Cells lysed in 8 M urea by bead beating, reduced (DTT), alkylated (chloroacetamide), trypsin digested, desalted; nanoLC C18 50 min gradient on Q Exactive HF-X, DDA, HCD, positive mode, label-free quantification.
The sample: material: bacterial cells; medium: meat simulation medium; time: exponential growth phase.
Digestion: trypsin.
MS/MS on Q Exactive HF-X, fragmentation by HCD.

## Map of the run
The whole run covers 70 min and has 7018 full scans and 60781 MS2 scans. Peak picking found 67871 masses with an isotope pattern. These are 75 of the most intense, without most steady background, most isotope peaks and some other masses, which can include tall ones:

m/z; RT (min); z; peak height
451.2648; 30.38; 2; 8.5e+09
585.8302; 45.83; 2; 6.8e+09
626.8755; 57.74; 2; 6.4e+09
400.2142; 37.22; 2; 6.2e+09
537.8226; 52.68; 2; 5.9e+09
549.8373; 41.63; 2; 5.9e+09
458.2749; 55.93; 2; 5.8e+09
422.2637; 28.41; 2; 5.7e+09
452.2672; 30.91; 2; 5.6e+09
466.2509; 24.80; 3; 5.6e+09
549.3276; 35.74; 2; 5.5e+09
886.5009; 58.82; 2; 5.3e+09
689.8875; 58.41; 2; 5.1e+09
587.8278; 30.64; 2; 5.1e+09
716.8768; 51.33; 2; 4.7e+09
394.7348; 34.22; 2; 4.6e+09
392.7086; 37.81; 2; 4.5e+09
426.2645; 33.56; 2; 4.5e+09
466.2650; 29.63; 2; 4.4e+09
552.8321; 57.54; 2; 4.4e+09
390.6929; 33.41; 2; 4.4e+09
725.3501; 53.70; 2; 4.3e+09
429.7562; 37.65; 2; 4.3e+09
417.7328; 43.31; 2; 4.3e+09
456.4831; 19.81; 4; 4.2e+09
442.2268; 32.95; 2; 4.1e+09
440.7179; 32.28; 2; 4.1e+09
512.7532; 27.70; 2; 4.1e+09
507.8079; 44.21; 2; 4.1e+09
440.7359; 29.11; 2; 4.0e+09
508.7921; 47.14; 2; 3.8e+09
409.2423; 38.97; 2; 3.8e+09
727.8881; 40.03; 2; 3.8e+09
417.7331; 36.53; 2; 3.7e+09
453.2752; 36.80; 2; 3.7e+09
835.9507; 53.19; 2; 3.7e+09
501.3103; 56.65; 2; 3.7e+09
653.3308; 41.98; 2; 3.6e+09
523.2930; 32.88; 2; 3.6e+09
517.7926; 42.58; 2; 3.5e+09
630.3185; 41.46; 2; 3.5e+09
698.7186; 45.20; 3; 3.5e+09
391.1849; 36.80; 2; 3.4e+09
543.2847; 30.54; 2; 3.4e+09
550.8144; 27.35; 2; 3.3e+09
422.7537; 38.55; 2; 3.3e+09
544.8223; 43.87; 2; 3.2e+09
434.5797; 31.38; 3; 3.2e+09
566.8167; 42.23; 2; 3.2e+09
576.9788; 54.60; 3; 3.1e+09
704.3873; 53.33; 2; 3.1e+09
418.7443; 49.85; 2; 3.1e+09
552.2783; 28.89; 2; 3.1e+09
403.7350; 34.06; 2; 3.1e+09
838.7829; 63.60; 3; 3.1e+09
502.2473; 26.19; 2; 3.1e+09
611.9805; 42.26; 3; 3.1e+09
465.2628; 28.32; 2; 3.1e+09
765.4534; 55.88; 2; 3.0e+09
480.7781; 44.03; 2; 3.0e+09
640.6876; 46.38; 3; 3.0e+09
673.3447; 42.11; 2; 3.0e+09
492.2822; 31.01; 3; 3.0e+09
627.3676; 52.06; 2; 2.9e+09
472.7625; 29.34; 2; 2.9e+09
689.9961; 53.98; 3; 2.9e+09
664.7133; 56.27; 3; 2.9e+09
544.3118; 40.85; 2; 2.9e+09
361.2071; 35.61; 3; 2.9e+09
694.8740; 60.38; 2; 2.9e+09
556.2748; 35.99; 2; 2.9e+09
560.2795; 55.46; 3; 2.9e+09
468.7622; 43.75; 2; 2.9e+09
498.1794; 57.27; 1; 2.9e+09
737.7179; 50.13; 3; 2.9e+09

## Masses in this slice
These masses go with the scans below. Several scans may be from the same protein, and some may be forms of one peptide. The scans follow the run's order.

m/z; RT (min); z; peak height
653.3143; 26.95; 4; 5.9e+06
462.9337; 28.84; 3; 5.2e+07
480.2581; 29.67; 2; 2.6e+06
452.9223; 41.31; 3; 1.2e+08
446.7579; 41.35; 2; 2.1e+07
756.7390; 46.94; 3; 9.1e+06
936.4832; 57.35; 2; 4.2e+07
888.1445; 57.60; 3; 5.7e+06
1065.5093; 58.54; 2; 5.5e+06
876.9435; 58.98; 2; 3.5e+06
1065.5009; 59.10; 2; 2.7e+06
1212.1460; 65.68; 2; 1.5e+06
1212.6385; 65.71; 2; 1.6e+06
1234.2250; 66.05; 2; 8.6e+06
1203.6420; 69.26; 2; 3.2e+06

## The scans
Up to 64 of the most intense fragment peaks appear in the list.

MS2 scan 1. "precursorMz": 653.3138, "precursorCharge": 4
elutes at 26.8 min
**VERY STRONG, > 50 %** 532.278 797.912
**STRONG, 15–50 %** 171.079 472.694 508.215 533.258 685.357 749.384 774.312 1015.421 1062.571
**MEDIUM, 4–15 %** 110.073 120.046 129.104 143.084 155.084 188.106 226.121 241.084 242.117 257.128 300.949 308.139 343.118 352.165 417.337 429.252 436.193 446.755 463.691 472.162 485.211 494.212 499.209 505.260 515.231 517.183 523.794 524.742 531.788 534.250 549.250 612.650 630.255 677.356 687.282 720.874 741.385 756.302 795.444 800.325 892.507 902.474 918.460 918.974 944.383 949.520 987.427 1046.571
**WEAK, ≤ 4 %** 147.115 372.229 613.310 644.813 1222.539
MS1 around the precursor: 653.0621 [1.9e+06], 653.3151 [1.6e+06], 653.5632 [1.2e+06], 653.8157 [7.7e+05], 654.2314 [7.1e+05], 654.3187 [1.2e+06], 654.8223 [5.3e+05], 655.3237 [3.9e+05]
Sequence: not identified

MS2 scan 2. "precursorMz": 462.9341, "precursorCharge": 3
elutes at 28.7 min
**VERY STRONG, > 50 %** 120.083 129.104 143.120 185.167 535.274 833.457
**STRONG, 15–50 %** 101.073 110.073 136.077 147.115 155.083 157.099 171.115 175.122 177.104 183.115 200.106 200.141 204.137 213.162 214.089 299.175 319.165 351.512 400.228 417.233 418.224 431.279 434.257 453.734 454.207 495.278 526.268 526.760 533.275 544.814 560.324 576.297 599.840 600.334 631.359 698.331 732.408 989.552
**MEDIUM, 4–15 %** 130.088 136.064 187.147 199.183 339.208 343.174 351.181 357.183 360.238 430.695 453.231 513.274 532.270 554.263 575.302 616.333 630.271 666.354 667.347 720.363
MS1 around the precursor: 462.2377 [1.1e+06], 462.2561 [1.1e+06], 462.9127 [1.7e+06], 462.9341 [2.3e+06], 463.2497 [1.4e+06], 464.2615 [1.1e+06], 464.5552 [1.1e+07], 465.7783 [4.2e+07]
Sequence: VAQVGVTTAEAGKR (prob. 99%)
Matched peaks:
175.122 y1
360.238 y3
431.279 y4
560.324 y5
631.359 y6
732.408 y7
833.457 y8
417.233 y8 2+
989.552 y10
495.278 y10 2+
544.814 y11 2+
171.115 b2
299.175 b3
599.840 y12-H2O 2+
600.334 y12-NH3 2+
143.120 a2
101.073 Q immonium

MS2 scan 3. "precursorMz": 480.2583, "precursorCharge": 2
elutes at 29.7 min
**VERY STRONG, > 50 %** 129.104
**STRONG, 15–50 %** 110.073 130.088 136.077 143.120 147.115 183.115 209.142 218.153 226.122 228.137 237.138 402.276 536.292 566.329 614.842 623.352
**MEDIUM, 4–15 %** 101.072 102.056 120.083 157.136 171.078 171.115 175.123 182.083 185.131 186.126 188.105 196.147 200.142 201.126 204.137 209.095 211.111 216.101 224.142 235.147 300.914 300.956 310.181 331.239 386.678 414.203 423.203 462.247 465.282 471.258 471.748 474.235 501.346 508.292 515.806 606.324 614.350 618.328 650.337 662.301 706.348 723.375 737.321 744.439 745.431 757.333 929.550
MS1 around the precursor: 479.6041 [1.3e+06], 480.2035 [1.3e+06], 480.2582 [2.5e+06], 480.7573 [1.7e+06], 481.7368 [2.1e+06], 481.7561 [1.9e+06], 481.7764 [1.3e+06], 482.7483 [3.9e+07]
Sequence: HVADLNKY (prob. 99%)
Matched peaks:
182.083 y1
310.181 y2
723.375 y6
237.138 b2
423.203 b4
536.292 b5
650.337 b6
706.348 y6-NH3
209.142 a2
508.292 a5
471.258 precursor-H2O 2+
471.748 precursor-NH3 2+
414.203 internal ADLN
110.073 H immonium
136.077 Y immonium

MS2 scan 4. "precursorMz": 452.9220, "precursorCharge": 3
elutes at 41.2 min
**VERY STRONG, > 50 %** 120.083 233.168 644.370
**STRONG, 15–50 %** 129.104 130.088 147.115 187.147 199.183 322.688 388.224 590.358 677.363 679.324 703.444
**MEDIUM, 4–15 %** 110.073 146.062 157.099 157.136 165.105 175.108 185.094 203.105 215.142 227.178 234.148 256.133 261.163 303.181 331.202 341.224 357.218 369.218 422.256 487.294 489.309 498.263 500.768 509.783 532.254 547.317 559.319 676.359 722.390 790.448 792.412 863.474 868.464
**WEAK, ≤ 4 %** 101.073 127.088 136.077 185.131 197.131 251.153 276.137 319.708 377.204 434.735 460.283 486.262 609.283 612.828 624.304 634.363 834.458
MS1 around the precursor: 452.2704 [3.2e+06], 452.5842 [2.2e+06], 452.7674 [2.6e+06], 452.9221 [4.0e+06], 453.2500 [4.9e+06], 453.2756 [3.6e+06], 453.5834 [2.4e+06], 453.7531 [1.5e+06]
Sequence: LELHGTAFVGPSK via the M+1 peak (prob. 90%)
Matched peaks:
147.115 y1
234.148 y2
331.202 y3
388.224 y4
487.294 y5
634.363 y6
863.474 y9
500.768 y10 2+
722.390 b7
129.104 y1-H2O
130.088 y1-NH3
157.099 y3-H2O 2+
612.828 y12-H2O 2+
215.142 a2
110.073 H immonium
120.083 F immonium
Probably mixed in: TTLTAAISK (2+), giving b2 203.105, y5 489.309, b6 559.319, y6 590.358, y7 703.444

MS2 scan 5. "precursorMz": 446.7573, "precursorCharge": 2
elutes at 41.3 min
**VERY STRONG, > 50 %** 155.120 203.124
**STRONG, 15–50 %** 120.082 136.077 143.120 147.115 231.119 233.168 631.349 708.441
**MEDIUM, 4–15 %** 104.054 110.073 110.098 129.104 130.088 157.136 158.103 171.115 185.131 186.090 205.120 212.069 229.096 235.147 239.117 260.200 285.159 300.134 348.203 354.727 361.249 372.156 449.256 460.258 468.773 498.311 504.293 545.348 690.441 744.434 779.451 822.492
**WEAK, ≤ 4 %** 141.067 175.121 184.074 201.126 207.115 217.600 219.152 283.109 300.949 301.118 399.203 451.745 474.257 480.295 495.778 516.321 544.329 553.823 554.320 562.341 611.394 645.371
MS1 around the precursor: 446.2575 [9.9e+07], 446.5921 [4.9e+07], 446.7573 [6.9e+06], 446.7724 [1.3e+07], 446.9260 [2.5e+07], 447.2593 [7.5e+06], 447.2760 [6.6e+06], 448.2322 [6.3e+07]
Sequence: FIDANALK via the M+1 peak (prob. 90%)
Matched peaks:
147.115 y1
260.200 y2
516.321 y5
631.349 y6
744.434 y7
129.104 y1-H2O
130.088 y1-NH3
233.168 a2
120.082 F immonium

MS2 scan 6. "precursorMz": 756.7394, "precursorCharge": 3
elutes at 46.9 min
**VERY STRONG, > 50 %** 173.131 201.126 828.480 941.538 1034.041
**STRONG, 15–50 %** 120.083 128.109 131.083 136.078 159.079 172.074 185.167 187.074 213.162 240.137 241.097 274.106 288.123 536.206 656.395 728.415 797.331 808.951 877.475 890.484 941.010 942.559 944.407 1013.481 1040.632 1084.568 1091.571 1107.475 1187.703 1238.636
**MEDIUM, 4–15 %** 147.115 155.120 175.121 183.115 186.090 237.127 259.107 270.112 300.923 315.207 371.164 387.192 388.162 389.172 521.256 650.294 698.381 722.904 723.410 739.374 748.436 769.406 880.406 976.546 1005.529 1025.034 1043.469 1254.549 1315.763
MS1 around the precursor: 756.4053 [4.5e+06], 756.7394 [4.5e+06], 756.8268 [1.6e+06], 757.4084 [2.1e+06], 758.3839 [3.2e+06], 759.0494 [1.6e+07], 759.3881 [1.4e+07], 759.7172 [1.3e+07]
Sequence: VTGETYTAEQFVIATGQRPAK via the M+1 peak (prob. 99%)
Matched peaks:
147.115 y1
315.207 y3
656.395 y6
828.480 y8
1040.632 y10
1187.703 y11
1315.763 y12
722.904 y13 2+
808.951 y15 2+
890.484 y16 2+
941.010 y17 2+
1005.529 y18 2+
1034.041 y19 2+
1084.568 y20 2+
201.126 b2
387.192 b4
1025.034 y19-H2O 2+
183.115 b2-H2O
240.137 b3-H2O
173.131 a2
131.083 internal TG-CO
159.079 internal TG
185.167 internal VI-CO
186.090 internal GQ
187.074 internal GE
213.162 internal VI
270.112 internal TGE-H2O
288.123 internal TGE
389.172 internal TGET
120.083 F immonium
136.078 Y immonium
723.410 y13 2+ M+1

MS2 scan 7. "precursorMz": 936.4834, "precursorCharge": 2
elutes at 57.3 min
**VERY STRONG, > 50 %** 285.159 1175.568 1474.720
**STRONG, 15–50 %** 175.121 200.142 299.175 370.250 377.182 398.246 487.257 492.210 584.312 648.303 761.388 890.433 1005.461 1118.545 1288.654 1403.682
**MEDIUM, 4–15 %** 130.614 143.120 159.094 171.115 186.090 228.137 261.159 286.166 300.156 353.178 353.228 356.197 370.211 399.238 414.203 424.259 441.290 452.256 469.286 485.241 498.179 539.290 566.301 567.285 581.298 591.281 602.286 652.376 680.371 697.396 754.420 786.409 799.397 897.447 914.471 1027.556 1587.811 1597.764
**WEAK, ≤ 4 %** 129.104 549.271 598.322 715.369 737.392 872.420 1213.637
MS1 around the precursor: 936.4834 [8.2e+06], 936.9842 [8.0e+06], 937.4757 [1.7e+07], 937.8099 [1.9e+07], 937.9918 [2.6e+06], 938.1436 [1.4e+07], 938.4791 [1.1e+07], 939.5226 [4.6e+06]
Sequence: VANIADLGLDEIGVDSDR (prob. 99%)
Matched peaks:
175.121 y1
377.182 y3
492.210 y4
591.281 y5
648.303 y6
761.388 y7
890.433 y8
1005.461 y9
1118.545 y10
1175.568 y11
1288.654 y12
1403.682 y13
1474.720 y14
1587.811 y15
171.115 b2
285.159 b3
398.246 b4
469.286 b5
584.312 b6
697.396 b7
754.420 b8
872.420 y8-H2O
452.256 b5-NH3
566.301 b6-H2O
567.285 b6-NH3
680.371 b7-NH3
737.392 b8-NH3
143.120 a2
370.250 a4
441.290 a5
186.090 internal AN
200.142 internal NI-CO
228.137 internal NI
299.175 internal ANI
370.211 internal ANIA
414.203 internal NIAD
Probably mixed in: AAETFQSVHIANEQAWLQAIDPENK (3+), giving y2 261.159, y4 487.257, y5 602.286, y6 715.369, y7 786.409, y8 914.471, y9 1027.556, y10 1213.637

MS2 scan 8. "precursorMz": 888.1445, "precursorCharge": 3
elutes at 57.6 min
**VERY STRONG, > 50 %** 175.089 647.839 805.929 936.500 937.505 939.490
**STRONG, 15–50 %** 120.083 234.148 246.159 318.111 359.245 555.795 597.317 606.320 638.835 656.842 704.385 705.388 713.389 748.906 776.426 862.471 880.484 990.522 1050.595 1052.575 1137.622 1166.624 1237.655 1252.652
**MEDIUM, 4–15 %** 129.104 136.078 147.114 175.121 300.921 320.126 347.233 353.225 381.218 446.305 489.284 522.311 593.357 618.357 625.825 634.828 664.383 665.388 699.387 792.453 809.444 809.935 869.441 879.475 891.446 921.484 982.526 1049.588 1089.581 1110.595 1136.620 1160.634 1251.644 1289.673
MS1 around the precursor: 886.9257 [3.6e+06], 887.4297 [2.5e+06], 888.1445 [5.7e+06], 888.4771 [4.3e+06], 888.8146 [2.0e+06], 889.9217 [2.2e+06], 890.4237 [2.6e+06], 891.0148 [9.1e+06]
Sequence: (-17.03)-QGVLVDHHLQTTIANIYASGDVISK (prob. 99%)
Matched peaks:
147.114 y1
234.148 y2
347.233 y3
446.305 y4
618.357 y6
705.388 y7
776.426 y8
939.490 y9
1052.575 y10
1166.624 y11
1237.655 y12
381.218 b4
869.441 b8
982.526 b9
1110.595 b10
555.795 b10 2+
606.320 b11 2+
656.842 b12 2+
713.389 b13 2+
748.906 b14 2+
805.929 b15 2+
862.471 b16 2+
129.104 y1-H2O
921.484 y9-H2O
597.317 b11-H2O 2+
647.839 b12-H2O 2+
704.385 b13-H2O 2+
353.225 a4
136.078 Y immonium

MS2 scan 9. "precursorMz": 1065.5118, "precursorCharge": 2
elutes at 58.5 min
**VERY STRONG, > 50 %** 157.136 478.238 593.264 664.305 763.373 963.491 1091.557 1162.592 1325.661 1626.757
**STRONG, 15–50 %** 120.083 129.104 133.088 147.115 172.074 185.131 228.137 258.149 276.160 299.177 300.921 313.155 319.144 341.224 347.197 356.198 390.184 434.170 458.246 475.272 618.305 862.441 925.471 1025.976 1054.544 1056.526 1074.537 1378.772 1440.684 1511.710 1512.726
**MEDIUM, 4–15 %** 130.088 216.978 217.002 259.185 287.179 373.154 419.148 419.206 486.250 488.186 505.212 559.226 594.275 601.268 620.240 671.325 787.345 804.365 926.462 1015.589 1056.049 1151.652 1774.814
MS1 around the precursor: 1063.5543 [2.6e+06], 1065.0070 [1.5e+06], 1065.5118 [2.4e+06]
Sequence: ALNGFDADYAQTVVADMAEK via the M+1 peak (prob. 99%)
Matched peaks:
147.115 y1
276.160 y2
347.197 y3
478.238 y4
593.264 y5
664.305 y6
763.373 y7
862.441 y8
963.491 y9
1091.557 y10
1162.592 y11
1325.661 y12
1440.684 y13
1511.710 y14
1626.757 y15
185.131 b2
299.177 b3
356.198 b4
618.305 b6
804.365 b8
129.104 y1-H2O
130.088 y1-NH3
258.149 y2-H2O
1074.537 y10-NH3
601.268 b6-NH3
671.325 b7-H2O
787.345 b8-NH3
157.136 a2
172.074 internal NG
228.137 internal LN
319.144 internal NGF
434.170 internal NGFD
120.083 F immonium
1512.726 y14 M+1

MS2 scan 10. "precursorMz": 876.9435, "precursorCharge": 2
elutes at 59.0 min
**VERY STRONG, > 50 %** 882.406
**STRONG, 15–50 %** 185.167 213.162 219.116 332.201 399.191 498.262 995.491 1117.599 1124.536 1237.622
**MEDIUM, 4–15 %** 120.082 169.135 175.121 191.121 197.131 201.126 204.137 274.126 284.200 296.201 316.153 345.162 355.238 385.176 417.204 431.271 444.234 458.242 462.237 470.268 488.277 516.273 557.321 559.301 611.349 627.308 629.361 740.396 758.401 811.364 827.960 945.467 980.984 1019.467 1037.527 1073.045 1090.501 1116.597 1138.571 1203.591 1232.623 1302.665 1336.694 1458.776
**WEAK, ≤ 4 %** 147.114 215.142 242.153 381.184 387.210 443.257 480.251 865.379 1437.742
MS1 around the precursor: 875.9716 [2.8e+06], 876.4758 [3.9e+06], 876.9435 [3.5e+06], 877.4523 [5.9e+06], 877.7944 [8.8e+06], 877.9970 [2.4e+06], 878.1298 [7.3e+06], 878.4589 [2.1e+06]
Sequence: SDLTVIEIPYGQMMR (prob. 90%)
Matched peaks:
175.121 y1
882.406 y7
995.491 y8
1124.536 y9
1237.622 y10
1336.694 y11
1437.742 y12
316.153 b3
417.204 b4
516.273 b5
629.361 b6
758.401 b7
865.379 y7-NH3
399.191 b4-H2O
498.262 b5-H2O
611.349 b6-H2O
740.396 b7-H2O
488.277 a5
197.131 internal LT-H2O
201.126 internal TV
215.142 internal LT
443.257 internal TVIE
Probably mixed in: IVAAMALAGSENSLVLAHAAYDETGR (3+), giving b2 213.162, b3 284.200, b4 355.238, y4 462.237, b6 557.321, y7 811.364, y9 1019.467, y10 1090.501, y11 1203.591, y12 1302.665

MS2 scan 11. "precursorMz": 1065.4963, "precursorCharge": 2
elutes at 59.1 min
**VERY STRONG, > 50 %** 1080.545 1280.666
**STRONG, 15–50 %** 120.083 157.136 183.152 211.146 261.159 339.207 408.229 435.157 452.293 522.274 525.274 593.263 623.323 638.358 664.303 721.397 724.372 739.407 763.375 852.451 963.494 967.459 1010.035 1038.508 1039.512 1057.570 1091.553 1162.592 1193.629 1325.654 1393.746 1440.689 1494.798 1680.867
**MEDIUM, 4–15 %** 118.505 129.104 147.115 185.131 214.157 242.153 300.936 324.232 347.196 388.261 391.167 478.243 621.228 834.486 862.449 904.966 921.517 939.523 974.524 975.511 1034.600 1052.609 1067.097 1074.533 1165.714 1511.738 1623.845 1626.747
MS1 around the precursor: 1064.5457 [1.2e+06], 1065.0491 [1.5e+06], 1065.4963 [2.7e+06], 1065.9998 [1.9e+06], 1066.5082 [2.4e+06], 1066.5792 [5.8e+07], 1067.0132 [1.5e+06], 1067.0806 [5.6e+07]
Sequence: ALN(+0.98)GFDADYAQTVVADMAEK (prob. 95%)
Matched peaks:
147.115 y1
347.196 y3
478.243 y4
593.263 y5
664.303 y6
763.375 y7
862.449 y8
963.494 y9
1091.553 y10
1162.592 y11
1325.654 y12
1440.689 y13
1511.738 y14
1626.747 y15
185.131 b2
129.104 y1-H2O
1074.533 y10-NH3
157.136 a2
391.167 internal GFDA
435.157 internal N(+0.98)GFD
120.083 F immonium

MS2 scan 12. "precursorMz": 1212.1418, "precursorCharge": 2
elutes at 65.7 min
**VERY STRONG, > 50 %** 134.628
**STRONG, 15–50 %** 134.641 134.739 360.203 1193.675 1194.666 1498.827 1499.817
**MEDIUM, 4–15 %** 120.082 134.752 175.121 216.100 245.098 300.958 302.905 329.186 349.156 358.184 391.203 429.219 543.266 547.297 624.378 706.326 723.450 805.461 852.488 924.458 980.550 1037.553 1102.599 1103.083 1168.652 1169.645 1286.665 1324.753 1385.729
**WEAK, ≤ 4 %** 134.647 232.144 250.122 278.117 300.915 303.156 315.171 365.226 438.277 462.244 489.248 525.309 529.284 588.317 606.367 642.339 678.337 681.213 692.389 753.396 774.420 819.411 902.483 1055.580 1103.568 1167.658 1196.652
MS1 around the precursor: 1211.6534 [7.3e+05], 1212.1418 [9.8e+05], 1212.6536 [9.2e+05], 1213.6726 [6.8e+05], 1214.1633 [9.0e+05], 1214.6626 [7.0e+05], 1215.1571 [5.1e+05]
Sequence: SQIFAFPTHTGVVLPM(+15.99)IANYLS via the M+1 peak (prob. 70%)
Matched peaks:
924.458 y8
1037.553 y9
216.100 b2
329.186 b3
547.297 b5
1286.665 b12
1385.729 b13
1498.827 b14
1102.599 b20 2+
529.284 b5-H2O
120.082 F immonium

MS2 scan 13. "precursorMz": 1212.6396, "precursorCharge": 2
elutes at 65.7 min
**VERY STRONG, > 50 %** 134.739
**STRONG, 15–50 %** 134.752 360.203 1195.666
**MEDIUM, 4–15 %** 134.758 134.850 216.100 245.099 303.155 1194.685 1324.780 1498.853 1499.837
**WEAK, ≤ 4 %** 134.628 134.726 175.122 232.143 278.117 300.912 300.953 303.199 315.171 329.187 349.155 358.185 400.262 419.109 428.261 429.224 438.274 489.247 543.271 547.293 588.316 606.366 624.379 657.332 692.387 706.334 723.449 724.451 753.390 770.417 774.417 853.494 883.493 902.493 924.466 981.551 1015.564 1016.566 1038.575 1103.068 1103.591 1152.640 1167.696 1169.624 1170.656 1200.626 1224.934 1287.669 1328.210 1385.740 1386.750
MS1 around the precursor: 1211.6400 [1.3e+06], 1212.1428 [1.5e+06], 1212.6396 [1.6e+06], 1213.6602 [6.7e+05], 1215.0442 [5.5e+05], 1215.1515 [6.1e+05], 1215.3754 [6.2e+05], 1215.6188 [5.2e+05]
Sequence: SQIFAFPTHTGVVLPM(+15.99)IAN(+0.98)YLS via the M+1 peak (prob. 30%) / SQIFAFPTHTGVVLPM(+15.99)IANYLS via the M+2 peak (prob. 20%)
Matched peaks (best match):
216.100 b2
329.187 b3
547.293 b5
1385.740 b13
1103.068 b20 2+
1386.750 b13 M+1

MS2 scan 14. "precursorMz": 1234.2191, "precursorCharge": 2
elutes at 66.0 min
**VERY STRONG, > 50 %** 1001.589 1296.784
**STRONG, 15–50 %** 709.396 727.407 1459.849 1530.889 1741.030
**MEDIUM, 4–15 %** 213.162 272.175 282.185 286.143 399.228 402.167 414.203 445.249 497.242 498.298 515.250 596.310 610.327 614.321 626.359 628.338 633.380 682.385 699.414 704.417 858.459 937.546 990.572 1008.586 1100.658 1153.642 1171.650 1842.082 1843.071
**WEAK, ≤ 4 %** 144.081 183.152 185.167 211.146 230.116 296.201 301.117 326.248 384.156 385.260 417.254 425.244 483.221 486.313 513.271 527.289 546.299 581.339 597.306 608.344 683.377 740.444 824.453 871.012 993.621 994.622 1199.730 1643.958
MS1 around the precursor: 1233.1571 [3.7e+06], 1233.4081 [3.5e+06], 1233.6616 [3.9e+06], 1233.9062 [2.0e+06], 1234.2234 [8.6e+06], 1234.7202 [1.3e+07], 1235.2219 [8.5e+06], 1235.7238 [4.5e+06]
Sequence: VLLGDQTPIAYPVVPTVAFTLPR (prob. 99%)
Matched peaks:
272.175 y2
385.260 y3
486.313 y4
633.380 y5
704.417 y6
1001.589 y9
1100.658 y10
1199.730 y11
1296.784 y12
1459.849 y13
1530.889 y14
1643.958 y15
1741.030 y16
871.012 y16 2+
1842.082 y17
213.162 b2
326.248 b3
498.298 b5
626.359 b6
727.407 b7
937.546 b9
1008.586 b10
1171.650 b11
608.344 b6-H2O
709.396 b7-H2O
990.572 b10-H2O
1153.642 b11-H2O
185.167 a2
699.414 a7
183.152 internal PI-CO
211.146 internal PI
230.116 internal QT
282.185 internal PIA
286.143 internal LGD
296.201 internal PVV
301.117 internal GDQ
399.228 internal LLGD
402.167 internal GDQT
414.203 internal LGDQ
445.249 internal PIAY
1843.071 y17 M+1

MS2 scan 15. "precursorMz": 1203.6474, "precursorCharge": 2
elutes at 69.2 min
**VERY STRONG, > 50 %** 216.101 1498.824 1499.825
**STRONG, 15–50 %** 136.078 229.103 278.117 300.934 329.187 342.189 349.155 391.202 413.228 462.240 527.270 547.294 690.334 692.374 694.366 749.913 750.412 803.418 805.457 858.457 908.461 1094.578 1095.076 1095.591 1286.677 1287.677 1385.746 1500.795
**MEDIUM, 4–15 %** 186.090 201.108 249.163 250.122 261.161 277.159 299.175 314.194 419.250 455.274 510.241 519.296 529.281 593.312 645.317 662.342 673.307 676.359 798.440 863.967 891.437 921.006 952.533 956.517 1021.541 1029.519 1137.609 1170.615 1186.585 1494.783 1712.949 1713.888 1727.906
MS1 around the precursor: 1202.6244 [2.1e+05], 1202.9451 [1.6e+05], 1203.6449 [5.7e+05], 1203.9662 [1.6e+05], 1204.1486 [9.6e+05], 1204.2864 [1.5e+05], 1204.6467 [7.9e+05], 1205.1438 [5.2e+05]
Sequence: SQIFAFPTHTGVVLPMIANYLS (prob. 99%)
Matched peaks:
908.461 y8
1021.541 y9
1712.949 y16
216.101 b2
329.187 b3
547.294 b5
694.366 b6
1029.519 b9
1286.677 b12
1385.746 b13
1498.824 b14
749.913 b14 2+
798.440 b15 2+
863.967 b16 2+
1094.578 b20 2+
891.437 y8-NH3
529.281 b5-H2O
676.359 b6-H2O
519.296 a5
299.175 internal IAN
342.189 internal LPM
349.155 internal ANY
391.202 internal NYL
413.228 internal PMIA
455.274 internal LPMI
462.240 internal IANY
527.270 internal PMIAN
593.312 internal PTHTGV
690.334 internal PMIANY
136.078 Y immonium
750.412 b14 2+ M+1
1095.076 b20 2+ M+1
1287.677 b12 M+1
1499.825 b14 M+1

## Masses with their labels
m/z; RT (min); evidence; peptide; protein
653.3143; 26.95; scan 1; no label; -
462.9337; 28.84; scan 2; VAQVGVTTAEAGKR; NAD(P)/FAD-dependent oxidoreductase (A0ABS7V1U9)
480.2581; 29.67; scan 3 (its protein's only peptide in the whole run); HVADLNKY; Uncharacterized protein (A0AB35G0Q4) (rests on one peptide)
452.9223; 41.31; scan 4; LELHGTAFVGPSK via the M+1 peak; ftsA
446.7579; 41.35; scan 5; FIDANALK via the M+1 peak; NAD(P)/FAD-dependent oxidoreductase (A0ABS7V1U9)
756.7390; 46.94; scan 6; VTGETYTAEQFVIATGQRPAK via the M+1 peak; NAD(P)/FAD-dependent oxidoreductase (A0ABS7V1U9)
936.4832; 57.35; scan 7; VANIADLGLDEIGVDSDR; NAD(P)/FAD-dependent oxidoreductase (A0ABS7V1U9)
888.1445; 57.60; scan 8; (-17.03)-QGVLVDHHLQTTIANIYASGDVISK; NAD(P)/FAD-dependent oxidoreductase (A0ABS7V1U9)
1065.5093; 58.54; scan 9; ALNGFDADYAQTVVADMAEK via the M+1 peak; NAD(P)/FAD-dependent oxidoreductase (A0ABS7V1U9)
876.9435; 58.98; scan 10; SDLTVIEIPYGQMMR; NAD(P)/FAD-dependent oxidoreductase (A0ABS7V1U9)
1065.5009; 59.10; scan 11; ALN(+0.98)GFDADYAQTVVADMAEK; NAD(P)/FAD-dependent oxidoreductase (A0ABS7V1U9)
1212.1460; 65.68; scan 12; SQIFAFPTHTGVVLPM(+15.99)IANYLS via the M+1 peak (uncertain); NAD(P)/FAD-dependent oxidoreductase (A0ABS7V1U9), if the peptide is right
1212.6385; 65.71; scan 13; SQIFAFPTHTGVVLPM(+15.99)IAN(+0.98)YLS via the M+1 peak (only a guess); NAD(P)/FAD-dependent oxidoreductase (A0ABS7V1U9), if the peptide is right
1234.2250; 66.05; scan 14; VLLGDQTPIAYPVVPTVAFTLPR; NAD(P)/FAD-dependent oxidoreductase (A0ABS7V1U9)
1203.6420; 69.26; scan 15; SQIFAFPTHTGVVLPMIANYLS; NAD(P)/FAD-dependent oxidoreductase (A0ABS7V1U9)

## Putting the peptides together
- Scans 2, 5, 6, 7, 8, 9, 10, 11, 14 and 15: 9 peptides of NAD(P)/FAD-dependent oxidoreductase (KIJ07_01165, A0ABS7V1U9). These scans cover residues 113-141, 198-217, 260-302, 321-372 and 425-446 of its 446 residues. Scans 12 and 13 may belong here too.